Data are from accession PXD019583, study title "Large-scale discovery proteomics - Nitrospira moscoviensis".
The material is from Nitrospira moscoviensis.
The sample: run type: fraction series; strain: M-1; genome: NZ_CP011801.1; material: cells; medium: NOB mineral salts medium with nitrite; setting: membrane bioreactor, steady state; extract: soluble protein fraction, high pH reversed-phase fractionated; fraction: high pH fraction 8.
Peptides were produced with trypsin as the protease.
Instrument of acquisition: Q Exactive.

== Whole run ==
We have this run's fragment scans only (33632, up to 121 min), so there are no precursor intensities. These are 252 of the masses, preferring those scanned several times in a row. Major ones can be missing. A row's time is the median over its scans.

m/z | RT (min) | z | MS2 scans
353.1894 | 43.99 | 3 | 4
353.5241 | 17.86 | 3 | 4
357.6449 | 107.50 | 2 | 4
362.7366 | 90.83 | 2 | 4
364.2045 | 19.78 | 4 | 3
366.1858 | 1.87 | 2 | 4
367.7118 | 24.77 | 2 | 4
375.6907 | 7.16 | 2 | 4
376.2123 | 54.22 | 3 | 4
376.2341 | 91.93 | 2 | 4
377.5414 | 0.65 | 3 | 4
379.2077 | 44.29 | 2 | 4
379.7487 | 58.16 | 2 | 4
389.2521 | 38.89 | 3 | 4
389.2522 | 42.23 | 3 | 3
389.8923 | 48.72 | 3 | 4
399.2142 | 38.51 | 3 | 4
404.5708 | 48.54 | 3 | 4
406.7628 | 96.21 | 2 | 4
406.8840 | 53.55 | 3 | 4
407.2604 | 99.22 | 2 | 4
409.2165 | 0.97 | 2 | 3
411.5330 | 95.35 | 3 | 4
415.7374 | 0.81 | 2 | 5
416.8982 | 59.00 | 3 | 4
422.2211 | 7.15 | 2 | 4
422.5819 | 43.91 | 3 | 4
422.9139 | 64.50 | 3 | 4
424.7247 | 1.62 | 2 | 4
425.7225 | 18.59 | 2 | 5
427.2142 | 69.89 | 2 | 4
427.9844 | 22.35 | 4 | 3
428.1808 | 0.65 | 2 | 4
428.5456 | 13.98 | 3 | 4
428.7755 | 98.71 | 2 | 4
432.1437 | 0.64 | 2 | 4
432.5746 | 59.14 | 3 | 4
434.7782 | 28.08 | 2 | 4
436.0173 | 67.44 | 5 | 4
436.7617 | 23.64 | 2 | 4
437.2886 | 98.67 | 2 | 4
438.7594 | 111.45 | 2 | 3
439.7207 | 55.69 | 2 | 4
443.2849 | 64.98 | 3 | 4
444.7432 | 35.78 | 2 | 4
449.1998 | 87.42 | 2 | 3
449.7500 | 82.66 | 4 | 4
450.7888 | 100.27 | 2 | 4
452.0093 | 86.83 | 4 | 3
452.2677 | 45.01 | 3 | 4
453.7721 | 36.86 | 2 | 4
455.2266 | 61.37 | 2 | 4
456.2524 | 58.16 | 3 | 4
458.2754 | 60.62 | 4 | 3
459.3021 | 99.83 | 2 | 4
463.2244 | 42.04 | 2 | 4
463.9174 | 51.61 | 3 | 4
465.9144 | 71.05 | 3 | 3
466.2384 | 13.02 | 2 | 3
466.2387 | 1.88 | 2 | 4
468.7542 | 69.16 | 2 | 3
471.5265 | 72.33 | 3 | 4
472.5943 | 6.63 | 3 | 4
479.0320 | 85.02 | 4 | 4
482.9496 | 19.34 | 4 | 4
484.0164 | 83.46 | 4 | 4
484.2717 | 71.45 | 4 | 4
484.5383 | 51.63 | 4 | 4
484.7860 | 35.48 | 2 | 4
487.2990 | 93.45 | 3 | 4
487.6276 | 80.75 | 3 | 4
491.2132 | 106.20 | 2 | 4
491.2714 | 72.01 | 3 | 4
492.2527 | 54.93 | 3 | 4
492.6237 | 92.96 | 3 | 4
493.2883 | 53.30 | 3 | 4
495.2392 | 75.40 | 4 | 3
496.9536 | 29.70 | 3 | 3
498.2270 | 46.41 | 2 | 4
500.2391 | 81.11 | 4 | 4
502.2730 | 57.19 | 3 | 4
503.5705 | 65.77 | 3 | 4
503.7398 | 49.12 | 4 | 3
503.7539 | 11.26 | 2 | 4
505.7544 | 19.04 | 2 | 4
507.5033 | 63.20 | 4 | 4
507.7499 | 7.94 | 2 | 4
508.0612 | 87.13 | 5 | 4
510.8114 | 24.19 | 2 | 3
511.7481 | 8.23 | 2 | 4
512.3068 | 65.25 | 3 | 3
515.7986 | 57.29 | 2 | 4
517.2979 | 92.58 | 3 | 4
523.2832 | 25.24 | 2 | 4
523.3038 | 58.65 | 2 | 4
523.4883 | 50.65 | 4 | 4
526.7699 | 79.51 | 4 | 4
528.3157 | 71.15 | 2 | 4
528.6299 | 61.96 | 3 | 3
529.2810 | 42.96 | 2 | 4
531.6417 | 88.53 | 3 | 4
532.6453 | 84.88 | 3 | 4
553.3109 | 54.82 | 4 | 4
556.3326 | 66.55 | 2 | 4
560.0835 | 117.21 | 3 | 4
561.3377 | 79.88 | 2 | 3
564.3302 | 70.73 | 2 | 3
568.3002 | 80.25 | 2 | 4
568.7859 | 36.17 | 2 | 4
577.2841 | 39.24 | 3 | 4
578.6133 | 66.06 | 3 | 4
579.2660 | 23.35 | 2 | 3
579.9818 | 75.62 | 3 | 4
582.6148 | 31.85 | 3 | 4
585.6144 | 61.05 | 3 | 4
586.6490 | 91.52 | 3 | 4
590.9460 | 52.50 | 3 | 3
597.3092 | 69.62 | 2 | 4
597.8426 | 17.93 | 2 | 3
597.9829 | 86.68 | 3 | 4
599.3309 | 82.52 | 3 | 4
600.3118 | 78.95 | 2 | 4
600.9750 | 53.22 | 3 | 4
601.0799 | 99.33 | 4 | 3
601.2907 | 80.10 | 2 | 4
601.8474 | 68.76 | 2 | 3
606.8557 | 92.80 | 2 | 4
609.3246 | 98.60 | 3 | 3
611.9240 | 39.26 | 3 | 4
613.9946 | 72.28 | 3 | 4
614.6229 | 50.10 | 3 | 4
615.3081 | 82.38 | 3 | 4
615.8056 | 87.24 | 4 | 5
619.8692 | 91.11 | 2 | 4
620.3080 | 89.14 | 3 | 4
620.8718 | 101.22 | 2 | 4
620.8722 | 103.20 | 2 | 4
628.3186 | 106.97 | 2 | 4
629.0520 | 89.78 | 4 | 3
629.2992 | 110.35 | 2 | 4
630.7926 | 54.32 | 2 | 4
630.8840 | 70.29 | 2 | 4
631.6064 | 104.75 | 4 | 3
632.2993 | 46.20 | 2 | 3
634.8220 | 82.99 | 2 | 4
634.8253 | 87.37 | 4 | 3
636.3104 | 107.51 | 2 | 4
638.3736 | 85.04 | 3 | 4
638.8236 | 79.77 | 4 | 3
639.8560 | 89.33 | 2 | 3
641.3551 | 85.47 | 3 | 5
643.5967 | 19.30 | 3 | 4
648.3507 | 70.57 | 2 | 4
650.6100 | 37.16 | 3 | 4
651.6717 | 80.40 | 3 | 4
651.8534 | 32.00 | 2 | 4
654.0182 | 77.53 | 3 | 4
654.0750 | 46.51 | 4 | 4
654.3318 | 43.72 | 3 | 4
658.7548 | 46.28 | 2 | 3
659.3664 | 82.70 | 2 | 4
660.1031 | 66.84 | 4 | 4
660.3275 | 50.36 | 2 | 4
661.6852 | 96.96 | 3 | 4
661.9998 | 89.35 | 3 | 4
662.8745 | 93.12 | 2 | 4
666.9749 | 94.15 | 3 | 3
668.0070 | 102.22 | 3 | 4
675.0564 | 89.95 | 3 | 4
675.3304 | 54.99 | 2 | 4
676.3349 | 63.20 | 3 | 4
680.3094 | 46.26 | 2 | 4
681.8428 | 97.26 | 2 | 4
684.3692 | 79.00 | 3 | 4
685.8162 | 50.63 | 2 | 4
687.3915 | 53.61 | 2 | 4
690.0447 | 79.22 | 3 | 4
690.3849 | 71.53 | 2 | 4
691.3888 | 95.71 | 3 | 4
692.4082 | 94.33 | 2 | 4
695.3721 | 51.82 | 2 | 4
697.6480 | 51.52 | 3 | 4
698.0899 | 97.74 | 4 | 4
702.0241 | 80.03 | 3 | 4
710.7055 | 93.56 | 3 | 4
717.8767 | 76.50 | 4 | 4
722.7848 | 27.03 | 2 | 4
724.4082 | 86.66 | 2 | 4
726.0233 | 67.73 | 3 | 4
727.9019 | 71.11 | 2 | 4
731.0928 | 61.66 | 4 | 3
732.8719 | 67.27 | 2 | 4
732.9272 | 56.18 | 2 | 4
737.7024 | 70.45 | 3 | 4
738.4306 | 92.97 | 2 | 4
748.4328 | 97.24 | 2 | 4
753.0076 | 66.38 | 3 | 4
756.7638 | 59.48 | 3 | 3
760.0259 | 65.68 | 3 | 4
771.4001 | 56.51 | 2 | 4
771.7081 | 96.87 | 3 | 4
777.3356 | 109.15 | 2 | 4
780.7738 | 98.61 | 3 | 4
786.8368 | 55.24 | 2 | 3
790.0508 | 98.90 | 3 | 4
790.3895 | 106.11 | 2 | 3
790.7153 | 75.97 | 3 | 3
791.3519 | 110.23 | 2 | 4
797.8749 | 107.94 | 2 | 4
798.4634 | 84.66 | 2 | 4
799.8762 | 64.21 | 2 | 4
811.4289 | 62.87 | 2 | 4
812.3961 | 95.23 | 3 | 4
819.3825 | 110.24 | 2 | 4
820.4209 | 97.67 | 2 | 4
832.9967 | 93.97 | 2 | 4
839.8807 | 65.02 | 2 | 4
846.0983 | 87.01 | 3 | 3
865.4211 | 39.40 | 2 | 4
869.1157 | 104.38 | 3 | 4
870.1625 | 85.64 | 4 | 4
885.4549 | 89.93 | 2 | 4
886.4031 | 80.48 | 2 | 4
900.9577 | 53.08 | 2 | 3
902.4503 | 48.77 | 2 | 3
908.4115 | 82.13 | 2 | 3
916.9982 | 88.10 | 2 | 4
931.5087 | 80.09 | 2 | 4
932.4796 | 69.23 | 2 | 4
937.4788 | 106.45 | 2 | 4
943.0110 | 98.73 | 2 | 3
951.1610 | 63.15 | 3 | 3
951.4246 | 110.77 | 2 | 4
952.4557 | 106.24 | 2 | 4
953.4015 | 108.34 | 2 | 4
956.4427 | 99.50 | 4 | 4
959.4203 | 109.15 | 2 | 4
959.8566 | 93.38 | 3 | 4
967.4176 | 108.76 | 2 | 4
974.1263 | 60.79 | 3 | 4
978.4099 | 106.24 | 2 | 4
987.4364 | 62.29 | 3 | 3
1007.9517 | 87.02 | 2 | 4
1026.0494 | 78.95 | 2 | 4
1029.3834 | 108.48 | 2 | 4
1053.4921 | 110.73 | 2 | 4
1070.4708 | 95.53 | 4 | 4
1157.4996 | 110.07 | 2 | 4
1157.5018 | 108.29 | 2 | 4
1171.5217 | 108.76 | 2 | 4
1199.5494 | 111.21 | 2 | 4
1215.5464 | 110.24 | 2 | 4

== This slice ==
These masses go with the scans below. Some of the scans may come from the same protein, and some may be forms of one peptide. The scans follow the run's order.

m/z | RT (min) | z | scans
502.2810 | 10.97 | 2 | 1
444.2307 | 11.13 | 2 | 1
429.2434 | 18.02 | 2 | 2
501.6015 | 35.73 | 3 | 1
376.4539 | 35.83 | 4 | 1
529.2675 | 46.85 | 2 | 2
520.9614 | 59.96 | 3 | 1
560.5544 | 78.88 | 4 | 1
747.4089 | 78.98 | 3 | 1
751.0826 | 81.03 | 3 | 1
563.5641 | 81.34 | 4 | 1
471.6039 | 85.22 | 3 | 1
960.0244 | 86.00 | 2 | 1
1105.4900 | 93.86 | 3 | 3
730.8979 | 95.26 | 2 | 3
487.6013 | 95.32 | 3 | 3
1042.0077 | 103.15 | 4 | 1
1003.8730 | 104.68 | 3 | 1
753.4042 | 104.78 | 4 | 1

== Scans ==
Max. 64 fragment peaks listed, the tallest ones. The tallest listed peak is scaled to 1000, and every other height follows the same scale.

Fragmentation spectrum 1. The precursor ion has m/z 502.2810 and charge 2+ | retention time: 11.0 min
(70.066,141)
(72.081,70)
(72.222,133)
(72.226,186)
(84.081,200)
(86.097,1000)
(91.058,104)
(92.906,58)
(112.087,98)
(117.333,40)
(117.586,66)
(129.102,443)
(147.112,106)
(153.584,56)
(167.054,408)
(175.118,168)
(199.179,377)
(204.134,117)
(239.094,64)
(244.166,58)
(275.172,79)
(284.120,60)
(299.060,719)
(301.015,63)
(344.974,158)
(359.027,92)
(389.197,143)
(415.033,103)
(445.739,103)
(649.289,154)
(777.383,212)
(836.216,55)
Ions assigned: y1 147.112, y2 204.134, y3 275.172, y6 649.289, y7 777.383, y7++ 389.197, y8++ 445.739, y1-H2O 129.102, a2 199.179, imm V 72.081, imm K-NH3 84.081, imm L/I 86.097
Peptide candidates:
- ILKDC(cam)VAGK (very high, 99%)
From: Putative NiFe hydrogenase small subunit (hupS, A0A088NA13)

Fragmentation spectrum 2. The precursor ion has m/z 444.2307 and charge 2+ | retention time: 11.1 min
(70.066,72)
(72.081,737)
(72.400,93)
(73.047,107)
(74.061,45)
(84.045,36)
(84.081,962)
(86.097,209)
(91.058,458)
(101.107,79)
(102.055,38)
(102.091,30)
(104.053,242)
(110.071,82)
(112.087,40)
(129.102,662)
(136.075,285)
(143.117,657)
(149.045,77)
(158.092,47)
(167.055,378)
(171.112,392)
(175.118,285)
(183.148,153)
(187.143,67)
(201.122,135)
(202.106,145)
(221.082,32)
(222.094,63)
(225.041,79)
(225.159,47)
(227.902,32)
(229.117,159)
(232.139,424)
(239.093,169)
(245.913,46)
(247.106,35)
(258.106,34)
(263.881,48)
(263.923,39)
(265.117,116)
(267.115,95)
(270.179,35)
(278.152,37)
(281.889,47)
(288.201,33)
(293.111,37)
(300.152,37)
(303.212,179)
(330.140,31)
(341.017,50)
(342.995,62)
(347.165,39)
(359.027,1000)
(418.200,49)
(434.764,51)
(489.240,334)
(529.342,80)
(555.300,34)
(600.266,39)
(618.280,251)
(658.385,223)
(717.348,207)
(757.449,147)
Ions assigned: y1 175.118, y2 232.139, y3 347.165, y4 418.200, y5 489.240, y6 618.280, y7 717.348, b2 171.112, b3 270.179, y1-NH3 158.092, y3-NH3 330.140, y6-H2O 600.266, a2 143.117, int. AAD 258.106, int. VEA 300.152, imm V 72.081, imm E-H2O 84.045, imm E 102.055, imm R-NH3 112.087
Peptide candidates:
- AVVEAADGR (very high, 99%)
From: Bifunctional protein GlmU (glmU, A0A0K2GFU2)

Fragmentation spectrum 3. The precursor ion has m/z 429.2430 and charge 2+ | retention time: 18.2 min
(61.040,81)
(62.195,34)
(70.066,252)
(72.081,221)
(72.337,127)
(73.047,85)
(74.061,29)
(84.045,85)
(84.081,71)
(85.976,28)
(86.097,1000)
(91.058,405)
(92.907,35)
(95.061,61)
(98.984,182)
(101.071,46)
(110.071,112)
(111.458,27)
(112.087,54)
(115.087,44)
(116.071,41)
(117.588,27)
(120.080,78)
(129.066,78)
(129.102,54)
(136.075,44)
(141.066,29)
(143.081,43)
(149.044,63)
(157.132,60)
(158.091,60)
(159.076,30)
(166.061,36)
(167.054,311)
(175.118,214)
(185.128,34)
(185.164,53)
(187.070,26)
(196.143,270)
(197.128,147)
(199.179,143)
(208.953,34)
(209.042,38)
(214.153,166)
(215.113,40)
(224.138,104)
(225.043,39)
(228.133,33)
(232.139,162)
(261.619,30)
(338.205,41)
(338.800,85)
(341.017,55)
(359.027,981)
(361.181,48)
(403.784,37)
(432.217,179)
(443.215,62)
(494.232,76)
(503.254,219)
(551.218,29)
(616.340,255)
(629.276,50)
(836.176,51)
Ions assigned: y1 175.118, y2 232.139, y3 361.181, y4 432.217, y5 503.254, y6 616.340, y1-NH3 158.091, y2-NH3 215.113, b2-H2O 224.138, b3-NH3 338.205, a1 101.071, a2 214.153, imm E-H2O 84.045, imm L/I 86.097, imm R-NH3 112.087
Peptide candidates:
- QILAAEGR (very high, 99%)
From: Tryptophan synthase beta chain (trpB, A0A0K2GDL4)

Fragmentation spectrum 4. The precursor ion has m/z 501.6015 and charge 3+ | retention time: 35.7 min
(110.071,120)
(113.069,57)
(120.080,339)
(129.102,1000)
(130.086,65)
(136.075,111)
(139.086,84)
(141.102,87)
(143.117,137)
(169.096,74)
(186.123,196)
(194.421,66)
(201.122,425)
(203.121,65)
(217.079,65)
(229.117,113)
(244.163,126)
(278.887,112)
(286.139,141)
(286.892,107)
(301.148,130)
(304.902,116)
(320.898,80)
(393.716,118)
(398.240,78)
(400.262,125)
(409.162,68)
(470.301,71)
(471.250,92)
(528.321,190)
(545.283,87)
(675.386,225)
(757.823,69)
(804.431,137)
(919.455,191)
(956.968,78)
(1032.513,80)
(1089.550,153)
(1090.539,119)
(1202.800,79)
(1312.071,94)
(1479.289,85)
Ions assigned: y2 244.163, y3 400.262, y4 528.321, y5 675.386, y6 804.431, y7 919.455, y9 1089.550, y9++ 545.283, b2 186.123, b3 301.148, b5 471.250, y1-H2O 129.102, y1-NH3 130.086, y6-H2O++ 393.716, b2-NH3 169.096, int. DIG 286.139, imm F 120.080
Peptide candidates:
- GKDIGLDEFQRPK (very high, 99%)
From: Putative NiFe hydrogenase small subunit (hupS, A0A088NA13)

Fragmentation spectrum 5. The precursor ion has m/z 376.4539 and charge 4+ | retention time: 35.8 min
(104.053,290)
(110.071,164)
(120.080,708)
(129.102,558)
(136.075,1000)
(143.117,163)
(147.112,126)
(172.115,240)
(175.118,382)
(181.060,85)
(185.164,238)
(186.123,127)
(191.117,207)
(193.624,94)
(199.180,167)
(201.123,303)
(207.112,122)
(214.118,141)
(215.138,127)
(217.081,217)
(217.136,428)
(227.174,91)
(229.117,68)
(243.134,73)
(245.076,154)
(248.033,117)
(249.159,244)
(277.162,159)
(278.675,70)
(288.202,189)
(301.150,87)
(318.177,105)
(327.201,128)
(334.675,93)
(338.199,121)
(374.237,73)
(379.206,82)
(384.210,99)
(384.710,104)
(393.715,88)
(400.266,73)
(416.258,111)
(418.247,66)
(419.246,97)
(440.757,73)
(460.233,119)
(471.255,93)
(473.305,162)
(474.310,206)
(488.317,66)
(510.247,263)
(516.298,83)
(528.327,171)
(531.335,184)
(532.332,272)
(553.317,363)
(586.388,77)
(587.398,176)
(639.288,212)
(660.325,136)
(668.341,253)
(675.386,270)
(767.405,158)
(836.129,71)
The same neutral mass as scan 4, at another charge and at about the same time. Shared peaks include scan 4's b2, b3, b5, y3, y4 and y5.
Ions assigned: y1 147.112, y3 400.266, y4 528.327, y5 675.386, y5++ 338.199, y7++ 460.233, b2 186.123, b3 301.150, b5 471.255, y1-H2O 129.102, y6-H2O++ 393.715, imm F 120.080
Peptide candidates:
- GKDIGLDEFQRPK (very high, 99%)
From: Putative NiFe hydrogenase small subunit (hupS, A0A088NA13)

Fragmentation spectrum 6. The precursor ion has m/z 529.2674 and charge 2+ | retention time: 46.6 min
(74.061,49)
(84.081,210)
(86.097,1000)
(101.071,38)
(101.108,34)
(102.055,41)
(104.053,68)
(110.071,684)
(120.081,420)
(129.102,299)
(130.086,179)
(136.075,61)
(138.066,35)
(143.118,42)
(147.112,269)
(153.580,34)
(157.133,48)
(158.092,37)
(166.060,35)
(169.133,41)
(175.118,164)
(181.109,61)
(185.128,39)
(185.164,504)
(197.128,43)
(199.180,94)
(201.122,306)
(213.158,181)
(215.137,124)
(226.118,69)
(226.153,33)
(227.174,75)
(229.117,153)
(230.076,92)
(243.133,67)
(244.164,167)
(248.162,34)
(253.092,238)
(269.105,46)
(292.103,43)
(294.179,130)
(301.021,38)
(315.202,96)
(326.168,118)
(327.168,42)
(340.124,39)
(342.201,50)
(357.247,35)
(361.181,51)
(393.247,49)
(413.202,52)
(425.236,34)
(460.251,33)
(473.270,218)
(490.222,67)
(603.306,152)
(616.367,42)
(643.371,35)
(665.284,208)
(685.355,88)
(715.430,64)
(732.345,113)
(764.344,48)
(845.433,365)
Ions assigned: y1 147.112, y2 294.179, y3 393.247, b2 253.092, b3 340.124, b6 665.284, y1-H2O 129.102, y1-NH3 130.086, int. PLD 326.168, int. DSPL 413.202, int. PLDV 425.236, imm K-NH3 84.081, imm L/I 86.097, imm K 101.108, imm H 110.071, imm F 120.081
Peptide candidates:
- HDSPLDVFK (very high, 99%)
From: Uncharacterized protein (NITMOv2_2233, A0A0K2GCQ9)
Further peaks fit a co-eluting peptide: VILELEGER/2 at m/z 529.30, with y1 175.118, b2 213.158, y3 361.181, y4 490.222, y5 603.306, y6 732.345, y7 845.433

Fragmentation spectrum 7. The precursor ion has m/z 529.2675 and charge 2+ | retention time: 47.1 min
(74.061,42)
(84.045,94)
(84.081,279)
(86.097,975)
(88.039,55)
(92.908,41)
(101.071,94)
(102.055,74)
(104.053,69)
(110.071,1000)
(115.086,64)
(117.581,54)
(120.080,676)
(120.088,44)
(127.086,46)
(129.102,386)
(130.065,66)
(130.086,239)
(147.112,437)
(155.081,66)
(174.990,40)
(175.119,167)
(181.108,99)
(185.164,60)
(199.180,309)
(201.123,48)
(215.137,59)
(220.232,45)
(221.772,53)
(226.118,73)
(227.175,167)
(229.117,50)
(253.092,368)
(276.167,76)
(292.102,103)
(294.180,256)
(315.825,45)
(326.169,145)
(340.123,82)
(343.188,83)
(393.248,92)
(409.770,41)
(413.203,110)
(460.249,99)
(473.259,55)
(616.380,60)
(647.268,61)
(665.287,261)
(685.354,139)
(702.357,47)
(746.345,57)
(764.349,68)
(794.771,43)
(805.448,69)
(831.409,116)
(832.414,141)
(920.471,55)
The same precursor as scan 6 and at about the same time. Recurring here: that scan's b2, b3, b6, y1, y2 and y3.
Ions assigned: y1 147.112, y2 294.180, y3 393.248, y7 805.448, y8 920.471, b2 253.092, b3 340.123, b6 665.287, b7 764.349, y1-H2O 129.102, y1-NH3 130.086, b7-H2O 746.345, int. LD-CO 201.123, int. LD 229.117, int. PLD 326.169, int. DSPL 413.203, imm K-NH3 84.081, imm L/I 86.097, imm D 88.039, imm H 110.071, imm F 120.080
Peptide candidates:
- HDSPLDVFK (very high, 99%)
From: Uncharacterized protein (NITMOv2_2233, A0A0K2GCQ9)

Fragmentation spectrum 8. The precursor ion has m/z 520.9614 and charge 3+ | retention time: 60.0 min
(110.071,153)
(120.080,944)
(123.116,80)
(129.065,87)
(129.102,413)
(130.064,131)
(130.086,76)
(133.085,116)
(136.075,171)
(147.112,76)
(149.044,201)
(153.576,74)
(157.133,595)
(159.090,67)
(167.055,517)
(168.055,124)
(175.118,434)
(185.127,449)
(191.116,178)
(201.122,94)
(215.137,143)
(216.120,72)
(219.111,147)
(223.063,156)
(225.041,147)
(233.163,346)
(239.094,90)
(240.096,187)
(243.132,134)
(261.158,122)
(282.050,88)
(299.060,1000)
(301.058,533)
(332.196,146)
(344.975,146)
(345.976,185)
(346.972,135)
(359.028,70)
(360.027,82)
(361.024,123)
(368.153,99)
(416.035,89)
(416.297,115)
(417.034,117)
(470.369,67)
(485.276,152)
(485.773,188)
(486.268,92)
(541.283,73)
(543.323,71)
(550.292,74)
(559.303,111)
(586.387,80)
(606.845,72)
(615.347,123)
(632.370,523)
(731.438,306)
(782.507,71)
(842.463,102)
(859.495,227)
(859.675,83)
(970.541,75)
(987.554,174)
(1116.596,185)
Ions assigned: y1 175.118, y3 416.297, y5 632.370, y6 731.438, y7 859.495, y8 987.554, y9 1116.596, y10++ 615.347, b2 185.127, b3 332.196, y7-NH3 842.463, y8-H2O++ 485.276, y9-NH3++ 550.292, a2 157.133, imm F 120.080
Peptide candidates:
- IAFLEQQVSELKR (very high, 99%)
From: Putative Cell division protein DivIVA (NITMOv2_0633, A0A0K2G888)

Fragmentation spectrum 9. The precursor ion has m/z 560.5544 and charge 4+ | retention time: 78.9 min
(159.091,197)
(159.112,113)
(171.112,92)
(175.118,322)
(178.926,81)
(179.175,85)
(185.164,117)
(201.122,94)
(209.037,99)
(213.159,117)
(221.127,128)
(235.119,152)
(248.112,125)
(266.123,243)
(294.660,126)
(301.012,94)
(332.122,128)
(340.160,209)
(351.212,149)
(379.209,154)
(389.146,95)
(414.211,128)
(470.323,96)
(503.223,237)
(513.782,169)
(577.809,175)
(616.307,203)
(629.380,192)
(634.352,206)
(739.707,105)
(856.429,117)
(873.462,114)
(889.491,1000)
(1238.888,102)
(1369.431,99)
Ions assigned: y1 175.118, y5 629.380, y7 889.491, y8++ 513.782, y10++ 577.809, y11++ 634.352, b3 340.160, b4 503.223, b5 616.307, int. LG 171.112, int. VL-CO 185.164, int. VL 213.159, int. HP 235.119, int. GAH 266.123, int. LGAH 379.209, int. HYI 414.211
Peptide candidates:
- TTHYILGSVLGAHPYPMLIR (very high, 99%)
From: Tryptophan synthase beta chain (trpB, A0A0K2GDL4)

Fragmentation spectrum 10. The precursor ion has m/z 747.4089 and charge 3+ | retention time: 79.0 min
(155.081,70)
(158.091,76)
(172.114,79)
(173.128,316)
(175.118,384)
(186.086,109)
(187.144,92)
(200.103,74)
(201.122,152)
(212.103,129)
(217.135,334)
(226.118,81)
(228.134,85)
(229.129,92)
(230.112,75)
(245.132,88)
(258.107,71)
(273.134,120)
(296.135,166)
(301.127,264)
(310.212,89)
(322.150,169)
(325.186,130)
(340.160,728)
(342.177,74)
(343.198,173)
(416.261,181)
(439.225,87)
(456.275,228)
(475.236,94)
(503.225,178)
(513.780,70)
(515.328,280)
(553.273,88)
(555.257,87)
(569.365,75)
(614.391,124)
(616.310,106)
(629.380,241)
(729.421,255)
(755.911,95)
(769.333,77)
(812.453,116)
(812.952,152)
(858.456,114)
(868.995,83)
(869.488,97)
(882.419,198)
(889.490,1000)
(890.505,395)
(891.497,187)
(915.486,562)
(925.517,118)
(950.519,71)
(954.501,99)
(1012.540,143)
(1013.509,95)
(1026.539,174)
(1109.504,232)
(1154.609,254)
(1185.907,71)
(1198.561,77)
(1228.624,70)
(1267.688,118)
Ions assigned: y1 175.118, y5 629.380, y7 889.490, y8 1026.539, y8++ 513.780, y10 1154.609, y11 1267.688, y14++ 755.911, y15++ 812.453, y16++ 868.995, y17++ 950.519, b3 340.160, b4 503.225, b5 616.310, y1-NH3 158.091, b3-H2O 322.150, b9-H2O 954.501, y15++ iso1 812.952
Peptide candidates:
- TTHYILGSVLGAHPYPMLIR at M+1 (high, 90%)
From: Tryptophan synthase beta chain (trpB, A0A0K2GDL4)

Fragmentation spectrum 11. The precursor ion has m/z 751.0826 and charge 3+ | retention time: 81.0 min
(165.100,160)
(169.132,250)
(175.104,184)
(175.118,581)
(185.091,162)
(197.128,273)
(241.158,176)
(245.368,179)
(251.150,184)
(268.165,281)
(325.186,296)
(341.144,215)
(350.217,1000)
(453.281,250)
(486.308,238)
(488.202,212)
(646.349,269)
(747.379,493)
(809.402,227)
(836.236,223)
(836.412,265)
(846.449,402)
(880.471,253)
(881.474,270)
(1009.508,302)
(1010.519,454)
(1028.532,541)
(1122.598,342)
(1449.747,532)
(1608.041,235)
Ions assigned: y1 175.118, y6 747.379, y7 846.449, y8 1009.508, y9 1122.598, y12 1449.747, b3 350.217, int. PVA 268.165, int. PVAG 325.186, int. PVAGK 453.281
Peptide candidates:
- VLHPVAGKPMVLYVVELAC(cam)R (high, 90%)
From: Bifunctional protein GlmU (glmU, A0A0K2GFU2)

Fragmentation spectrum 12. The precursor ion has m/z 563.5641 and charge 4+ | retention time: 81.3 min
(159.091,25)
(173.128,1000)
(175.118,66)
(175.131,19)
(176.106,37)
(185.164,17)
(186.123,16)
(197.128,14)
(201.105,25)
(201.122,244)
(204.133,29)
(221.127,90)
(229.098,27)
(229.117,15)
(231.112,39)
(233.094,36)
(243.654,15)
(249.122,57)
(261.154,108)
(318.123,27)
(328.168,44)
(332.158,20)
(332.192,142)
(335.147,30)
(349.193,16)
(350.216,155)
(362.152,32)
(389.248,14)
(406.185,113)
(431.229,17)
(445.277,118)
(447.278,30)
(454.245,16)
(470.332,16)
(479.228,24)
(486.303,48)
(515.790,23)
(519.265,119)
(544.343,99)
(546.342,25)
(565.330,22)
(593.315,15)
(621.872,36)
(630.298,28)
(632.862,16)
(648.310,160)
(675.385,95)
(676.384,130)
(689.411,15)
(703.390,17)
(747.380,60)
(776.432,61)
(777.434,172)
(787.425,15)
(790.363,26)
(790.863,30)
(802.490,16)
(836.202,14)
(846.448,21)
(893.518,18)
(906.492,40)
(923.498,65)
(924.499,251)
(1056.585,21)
Same neutral mass as scan 11, in a different charge state and at about the same time. Shared peaks include that scan's b3, y1, y6 and y7.
Ions assigned: y1 175.118, y2 335.147, y3 406.185, y4 519.265, y5 648.310, y6 747.380, y7 846.448, b3 350.216, b5 546.342, b8 802.490, b10++ 515.790, b11++ 565.330, b12++ 621.872, y2-NH3 318.123, y5-H2O 630.298, a2 185.164, int. PMV 328.168
Peptide candidates:
- VLHPVAGKPMVLYVVELAC(cam)R (very high, 99%)
From: Bifunctional protein GlmU (glmU, A0A0K2GFU2)

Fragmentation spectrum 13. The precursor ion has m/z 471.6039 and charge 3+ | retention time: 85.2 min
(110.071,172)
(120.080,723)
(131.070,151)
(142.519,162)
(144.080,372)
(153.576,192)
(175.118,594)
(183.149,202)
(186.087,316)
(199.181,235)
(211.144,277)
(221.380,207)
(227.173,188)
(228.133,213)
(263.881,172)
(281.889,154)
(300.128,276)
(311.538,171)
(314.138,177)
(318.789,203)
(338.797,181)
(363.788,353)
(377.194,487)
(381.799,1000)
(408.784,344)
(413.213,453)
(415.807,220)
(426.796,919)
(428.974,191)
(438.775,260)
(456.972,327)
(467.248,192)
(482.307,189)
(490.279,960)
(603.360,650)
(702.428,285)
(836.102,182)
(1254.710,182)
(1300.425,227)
Ions assigned: y1 175.118, y3 377.194, y4 490.279, y5 603.360, y6 702.428, b2 228.133, b4 413.213, int. NNA 300.128
Peptide candidates:
- INNAIGQVLLAMR (very high, 99%)
From: Tryptophan synthase beta chain (trpB, A0A0K2GDL4)

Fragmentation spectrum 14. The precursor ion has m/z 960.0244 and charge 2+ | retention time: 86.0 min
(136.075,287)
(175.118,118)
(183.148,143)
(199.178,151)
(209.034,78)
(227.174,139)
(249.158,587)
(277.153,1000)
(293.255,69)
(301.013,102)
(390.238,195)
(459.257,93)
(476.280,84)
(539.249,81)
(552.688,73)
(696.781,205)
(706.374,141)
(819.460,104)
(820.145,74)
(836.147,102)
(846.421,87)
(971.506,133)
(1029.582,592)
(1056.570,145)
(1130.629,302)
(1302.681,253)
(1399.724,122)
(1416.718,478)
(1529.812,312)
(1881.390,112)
Ions assigned: y1 175.118, y4 476.280, y6 706.374, y7 819.460, y9 1029.582, y10 1130.629, y12 1302.681, y13 1416.718, y14 1529.812, b2 277.153, b3 390.238, y4-NH3 459.257, y13-NH3 1399.724, a2 249.158, int. LI-CO 199.178, int. LI 227.174, imm Y 136.075
Peptide candidates:
- YLILNGDTPLLTETTVR (very high, 99%)
From: Bifunctional protein GlmU (glmU, A0A0K2GFU2)

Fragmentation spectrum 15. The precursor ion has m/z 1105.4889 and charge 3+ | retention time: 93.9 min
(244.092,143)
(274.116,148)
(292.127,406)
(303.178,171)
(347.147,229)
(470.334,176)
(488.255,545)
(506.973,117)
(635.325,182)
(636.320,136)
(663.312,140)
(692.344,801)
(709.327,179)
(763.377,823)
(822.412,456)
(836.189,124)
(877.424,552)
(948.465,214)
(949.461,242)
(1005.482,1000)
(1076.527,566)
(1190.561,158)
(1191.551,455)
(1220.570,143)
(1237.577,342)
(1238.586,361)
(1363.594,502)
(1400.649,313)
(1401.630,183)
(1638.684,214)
Ions assigned: none made
Peptide candidates: no confident match

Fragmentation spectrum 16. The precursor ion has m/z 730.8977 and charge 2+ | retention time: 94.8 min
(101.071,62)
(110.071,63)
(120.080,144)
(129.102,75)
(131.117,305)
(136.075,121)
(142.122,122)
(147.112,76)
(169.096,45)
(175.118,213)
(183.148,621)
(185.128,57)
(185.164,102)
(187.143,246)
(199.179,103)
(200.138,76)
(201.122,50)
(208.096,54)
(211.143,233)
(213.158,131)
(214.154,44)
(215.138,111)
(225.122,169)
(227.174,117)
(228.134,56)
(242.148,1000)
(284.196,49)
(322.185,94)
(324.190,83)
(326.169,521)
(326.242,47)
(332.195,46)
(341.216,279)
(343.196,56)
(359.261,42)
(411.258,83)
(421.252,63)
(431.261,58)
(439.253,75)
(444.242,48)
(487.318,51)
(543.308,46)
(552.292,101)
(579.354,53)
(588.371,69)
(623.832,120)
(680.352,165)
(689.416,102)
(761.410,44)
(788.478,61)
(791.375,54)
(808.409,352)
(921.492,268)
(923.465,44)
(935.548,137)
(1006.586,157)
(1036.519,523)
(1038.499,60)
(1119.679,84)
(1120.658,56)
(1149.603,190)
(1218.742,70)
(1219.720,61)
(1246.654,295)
Ions assigned: y1 175.118, y2 322.185, y3 421.252, y4 552.292, y5 680.352, y6 808.409, y7 921.492, y8 1036.519, y9 1149.603, y10 1246.654, y10++ 623.832, b2 215.138, y6-NH3 791.375, a2 187.143, a3 284.196, int. PLD 326.169, int. PLDI 439.253, imm Q 101.071, imm F 120.080
Peptide candidates:
- ITPLDIQQMVFR (very high, 99%)
From: Putative Cell division protein DivIVA (NITMOv2_0633, A0A0K2G888)
Further peaks fit a co-eluting peptide: LQVLAFVTTQLVK/2 at m/z 730.45, with y1 147.112, b2 242.148, b3 341.216, y3 359.261, y4 487.318, y5 588.371, y6 689.416, y7 788.478, y8 935.548, y9 1006.586, y11 1218.742

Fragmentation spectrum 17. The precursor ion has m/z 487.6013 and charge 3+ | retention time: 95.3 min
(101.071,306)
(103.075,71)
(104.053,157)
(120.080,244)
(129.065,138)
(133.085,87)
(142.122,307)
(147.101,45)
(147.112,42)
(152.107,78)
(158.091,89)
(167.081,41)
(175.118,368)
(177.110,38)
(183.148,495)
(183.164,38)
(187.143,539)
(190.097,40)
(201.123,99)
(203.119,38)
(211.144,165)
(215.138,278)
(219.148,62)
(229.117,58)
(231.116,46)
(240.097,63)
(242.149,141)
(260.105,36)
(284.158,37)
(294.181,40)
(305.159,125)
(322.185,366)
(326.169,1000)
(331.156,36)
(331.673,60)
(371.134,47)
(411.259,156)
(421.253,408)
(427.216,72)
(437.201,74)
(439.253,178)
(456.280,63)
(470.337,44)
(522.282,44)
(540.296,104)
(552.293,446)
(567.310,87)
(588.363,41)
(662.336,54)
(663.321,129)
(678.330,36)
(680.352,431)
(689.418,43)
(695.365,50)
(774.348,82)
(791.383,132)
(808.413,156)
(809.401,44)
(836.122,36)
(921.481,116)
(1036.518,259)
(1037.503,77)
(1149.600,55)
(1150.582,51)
The same neutral mass as scan 16, in a different charge state and at about the same time. Recurring here: scan 16's y1, y2, y3, y4, y5, y6, y8 and y9.
Ions assigned: y1 175.118, y2 322.185, y3 421.253, y4 552.293, y5 680.352, y6 808.413, y8 1036.518, y9 1149.600, b2 215.138, b5 540.296, y1-NH3 158.091, y2-NH3 305.159, y5-NH3 663.321, y6-NH3 791.383, b3-H2O 294.181, a2 187.143, int. PL-CO 183.148, int. LD-CO 201.123, int. MV-CO 203.119, int. PL 211.144, int. LD 229.117, int. MV 231.116, int. IQ 242.149, int. QM 260.105, int. PLD 326.169, int. TPLD 427.216, int. PLDI 439.253, int. PLDIQ 567.310, int. PLDIQQ 695.365, imm Q 101.071, imm M 104.053, imm F 120.080
Peptide candidates:
- ITPLDIQQMVFR (very high, 99%)
From: Putative Cell division protein DivIVA (NITMOv2_0633, A0A0K2G888)

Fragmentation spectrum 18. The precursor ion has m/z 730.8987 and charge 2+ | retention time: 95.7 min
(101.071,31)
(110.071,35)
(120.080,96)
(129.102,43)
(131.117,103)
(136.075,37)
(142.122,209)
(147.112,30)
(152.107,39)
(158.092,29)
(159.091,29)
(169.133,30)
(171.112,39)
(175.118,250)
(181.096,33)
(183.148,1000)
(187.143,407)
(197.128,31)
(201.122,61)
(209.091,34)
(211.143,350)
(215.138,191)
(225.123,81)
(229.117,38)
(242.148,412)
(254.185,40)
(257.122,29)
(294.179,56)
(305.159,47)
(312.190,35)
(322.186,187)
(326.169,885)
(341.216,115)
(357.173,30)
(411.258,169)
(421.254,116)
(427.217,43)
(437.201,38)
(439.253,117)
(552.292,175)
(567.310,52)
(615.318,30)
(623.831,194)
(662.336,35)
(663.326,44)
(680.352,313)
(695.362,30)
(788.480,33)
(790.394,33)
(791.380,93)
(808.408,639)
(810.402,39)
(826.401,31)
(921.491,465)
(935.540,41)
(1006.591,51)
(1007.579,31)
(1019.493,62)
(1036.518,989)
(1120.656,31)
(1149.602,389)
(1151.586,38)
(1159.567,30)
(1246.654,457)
Same neutral mass as scan 17, at another charge and at about the same time. The peaks in common include that scan's y1, y2, y3, y4, y5, y6, y8 and y9.
Ions assigned: y1 175.118, y2 322.186, y3 421.254, y4 552.292, y5 680.352, y6 808.408, y7 921.491, y8 1036.518, y9 1149.602, y10 1246.654, y10++ 623.831, b2 215.138, b3 312.190, y1-NH3 158.092, y2-NH3 305.159, y5-NH3 663.326, y6-NH3 791.380, y8-NH3 1019.493, y10-NH3++ 615.318, b2-H2O 197.128, b3-H2O 294.179, a2 187.143, int. PL-CO 183.148, int. LD-CO 201.122, int. PL 211.143, int. LD 229.117, int. IQ 242.148, int. QQ 257.122, int. PLD 326.169, int. DIQ 357.173, int. TPLD 427.217, int. PLDI 439.253, int. PLDIQ 567.310, imm Q 101.071, imm F 120.080
Peptide candidates:
- ITPLDIQQMVFR (very high, 99%)
From: Putative Cell division protein DivIVA (NITMOv2_0633, A0A0K2G888)

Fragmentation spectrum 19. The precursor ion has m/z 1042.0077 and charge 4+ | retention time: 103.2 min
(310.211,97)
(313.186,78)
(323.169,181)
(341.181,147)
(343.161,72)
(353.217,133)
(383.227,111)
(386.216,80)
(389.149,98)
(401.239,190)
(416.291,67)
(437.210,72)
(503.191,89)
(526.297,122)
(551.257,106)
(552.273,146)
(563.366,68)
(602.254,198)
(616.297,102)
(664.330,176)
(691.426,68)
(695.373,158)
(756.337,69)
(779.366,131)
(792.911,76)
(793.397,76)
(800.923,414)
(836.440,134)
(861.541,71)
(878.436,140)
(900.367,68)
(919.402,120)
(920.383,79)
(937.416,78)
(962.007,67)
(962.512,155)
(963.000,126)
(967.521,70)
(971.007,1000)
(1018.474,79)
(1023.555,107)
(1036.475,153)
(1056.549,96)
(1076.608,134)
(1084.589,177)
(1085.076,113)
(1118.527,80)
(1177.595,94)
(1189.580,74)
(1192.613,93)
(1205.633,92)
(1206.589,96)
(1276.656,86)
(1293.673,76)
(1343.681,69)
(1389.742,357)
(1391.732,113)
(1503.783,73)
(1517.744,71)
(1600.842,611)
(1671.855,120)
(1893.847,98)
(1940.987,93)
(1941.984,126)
Ions assigned: y3 416.291, y4 563.366, y5 691.426, y7 861.541, y9 1076.608, y12 1389.742, y12++ 695.373, y13 1503.783, y14 1600.842, y14++ 800.923, y15 1671.855, y15++ 836.440, y18 1940.987, y18++ 971.007, y21++ 1084.589, y22++ 1177.595, y25++ 1343.681, b3 389.149, b4 503.191, b5 602.254, b8 937.416, b9 1036.475, b11 1206.589, y18-H2O++ 962.007, y18-NH3++ 962.512, b7-H2O 756.337, b8-H2O 919.402, b8-NH3 920.383, b9-H2O 1018.474, b10-NH3 1118.527, int. PATA 341.181, int. AVGD 343.161, int. IPAT 383.227, int. PATAPN 552.273, y18 iso1 1941.984
Peptide candidates:
- DLC(cam)NVATYVVAVGDC(cam)ATWGGIPATAPNPSESQGLQFLKR at M+2 (very high, 99%)
From: Putative NiFe hydrogenase small subunit (hupS, A0A088NA13)

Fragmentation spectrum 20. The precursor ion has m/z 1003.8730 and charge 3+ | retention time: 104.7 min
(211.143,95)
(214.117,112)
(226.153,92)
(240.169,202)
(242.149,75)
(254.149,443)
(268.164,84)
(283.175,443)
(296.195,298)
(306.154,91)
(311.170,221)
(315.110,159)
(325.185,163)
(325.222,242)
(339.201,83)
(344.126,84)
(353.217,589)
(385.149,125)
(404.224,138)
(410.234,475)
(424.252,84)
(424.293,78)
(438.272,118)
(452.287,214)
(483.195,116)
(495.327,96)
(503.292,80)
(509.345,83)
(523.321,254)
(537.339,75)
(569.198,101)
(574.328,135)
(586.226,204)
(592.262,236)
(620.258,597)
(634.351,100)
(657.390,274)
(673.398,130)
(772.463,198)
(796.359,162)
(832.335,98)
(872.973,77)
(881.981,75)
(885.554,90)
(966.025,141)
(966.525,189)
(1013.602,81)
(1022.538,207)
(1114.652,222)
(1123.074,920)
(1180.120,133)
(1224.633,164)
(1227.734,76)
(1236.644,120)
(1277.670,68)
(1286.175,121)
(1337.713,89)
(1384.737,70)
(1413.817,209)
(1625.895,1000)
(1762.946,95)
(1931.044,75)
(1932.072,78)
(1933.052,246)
Ions assigned: y4 404.224, y5 503.292, y6 574.328, y7 673.398, y8 772.463, y9 885.554, y10 1013.602, y11 1114.652, y12 1227.734, y13 1413.817, y15 1625.895, y16 1762.946, y16++ 881.981, y18 1931.044, y18++ 966.025, y21++ 1123.074, y23++ 1236.644, y24++ 1286.175, b3 242.149, b4 339.201, b5 438.272, b6 537.339, y16-H2O++ 872.973, y24-NH3++ 1277.670, b7-NH3 634.351, a6 509.345, int. GLP 268.164, int. PVV 296.195, int. PAH 306.154, int. PGC(cam) 315.110, int. NIP 325.185, int. VNIP 424.252, int. PVVNI 523.321, int. PGC(cam)PAH 620.258, y18++ iso1 966.525
Peptide candidates:
- AGLPVVNIPGC(cam)PAHPDWITQIVVAVATGR at M+1 (very high, 99%)
From: Putative NiFe hydrogenase small subunit (hupS, A0A088NA13)

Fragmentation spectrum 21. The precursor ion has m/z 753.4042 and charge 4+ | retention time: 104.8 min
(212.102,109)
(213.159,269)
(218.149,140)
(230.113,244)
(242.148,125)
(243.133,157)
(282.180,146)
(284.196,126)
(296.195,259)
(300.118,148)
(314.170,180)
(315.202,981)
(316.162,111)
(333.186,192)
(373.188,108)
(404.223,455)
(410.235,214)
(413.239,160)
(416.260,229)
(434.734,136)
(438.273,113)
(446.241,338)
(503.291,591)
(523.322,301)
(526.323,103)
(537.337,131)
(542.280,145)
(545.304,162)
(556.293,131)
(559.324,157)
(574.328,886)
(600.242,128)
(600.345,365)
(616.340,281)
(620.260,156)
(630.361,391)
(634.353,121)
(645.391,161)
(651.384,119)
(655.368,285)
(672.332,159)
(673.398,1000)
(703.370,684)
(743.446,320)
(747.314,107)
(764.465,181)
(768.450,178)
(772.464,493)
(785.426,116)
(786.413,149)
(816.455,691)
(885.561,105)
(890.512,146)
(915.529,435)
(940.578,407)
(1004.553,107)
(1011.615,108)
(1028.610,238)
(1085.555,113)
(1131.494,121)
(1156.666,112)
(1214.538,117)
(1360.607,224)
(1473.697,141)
Ions assigned: y3 333.186, y4 404.223, y5 503.291, y6 574.328, y7 673.398, y8 772.464, b3 242.148, b5 438.273, b6 537.337, b7 651.384, b8 764.465, y3-NH3 316.162, b7-NH3 634.353, int. ATG-H2O 212.102, int. ATG 230.113, int. PVV 296.195, int. PVVNI 523.322, int. PGC(cam)PAH 620.260
Peptide candidates:
- AGLPVVNIPGC(cam)PAHPDWITQIVVAVATGR at M+2 (moderate, 75%)
- AGLPVVNIPGC(cam)PAHPDWITQ(deam)IVVAVATGR at M+1 (very low, 15%)
The extra dalton could be deamidation or an isotope peak.
From: Putative NiFe hydrogenase small subunit (hupS, A0A088NA13)

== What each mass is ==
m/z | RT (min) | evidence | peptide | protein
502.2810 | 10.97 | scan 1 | ILKDC(cam)VAGK | hupS
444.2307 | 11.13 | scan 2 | AVVEAADGR | glmU
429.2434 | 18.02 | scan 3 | QILAAEGR | trpB
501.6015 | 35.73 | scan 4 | GKDIGLDEFQRPK | hupS
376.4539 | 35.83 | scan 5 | GKDIGLDEFQRPK | hupS
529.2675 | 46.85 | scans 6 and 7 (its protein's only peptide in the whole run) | HDSPLDVFK | Uncharacterized protein (A0A0K2GCQ9) (rests on one peptide)
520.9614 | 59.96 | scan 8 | IAFLEQQVSELKR | Putative Cell division protein DivIVA (A0A0K2G888)
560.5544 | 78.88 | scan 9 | TTHYILGSVLGAHPYPMLIR | trpB
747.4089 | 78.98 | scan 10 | TTHYILGSVLGAHPYPMLIR at M+1 | trpB
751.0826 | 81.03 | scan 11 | VLHPVAGKPMVLYVVELAC(cam)R | glmU
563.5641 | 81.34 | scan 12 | VLHPVAGKPMVLYVVELAC(cam)R | glmU
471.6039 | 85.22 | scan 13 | INNAIGQVLLAMR | trpB
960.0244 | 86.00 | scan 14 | YLILNGDTPLLTETTVR | glmU
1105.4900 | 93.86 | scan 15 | unknown | -
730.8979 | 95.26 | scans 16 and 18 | ITPLDIQQMVFR | Putative Cell division protein DivIVA (A0A0K2G888)
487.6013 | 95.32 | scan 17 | ITPLDIQQMVFR | Putative Cell division protein DivIVA (A0A0K2G888)
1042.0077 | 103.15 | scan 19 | DLC(cam)NVATYVVAVGDC(cam)ATWGGIPATAPNPSESQGLQFLKR at M+2 | hupS
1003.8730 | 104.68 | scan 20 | AGLPVVNIPGC(cam)PAHPDWITQIVVAVATGR at M+1 | hupS
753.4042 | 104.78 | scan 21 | AGLPVVNIPGC(cam)PAHPDWITQIVVAVATGR at M+2 (uncertain) | hupS

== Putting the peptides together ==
- Scans 1, 4, 5, 19, 20 and 21: 4 peptides of Putative NiFe hydrogenase small subunit (hupS, A0A088NA13). These scans cover residues 55-63, 99-137 and 151-192 of its 320 residues.
- Scans 2, 11, 12 and 14: 3 peptides of Bifunctional protein GlmU (glmU, A0A0K2GFU2). These scans cover residues 34-53, 72-80 and 114-130 of its 521 residues.
- Scans 3, 9, 10 and 13: 3 peptides of Tryptophan synthase beta chain (trpB, A0A0K2GDL4). These scans cover residues 73-85, 168-187 and 200-207 of its 379 residues.
- Scans 8, 16, 17 and 18: 2 peptides of Putative Cell division protein DivIVA (NITMOv2_0633, A0A0K2G888). These scans cover residues 7-18 and 54-66 of its 174 residues.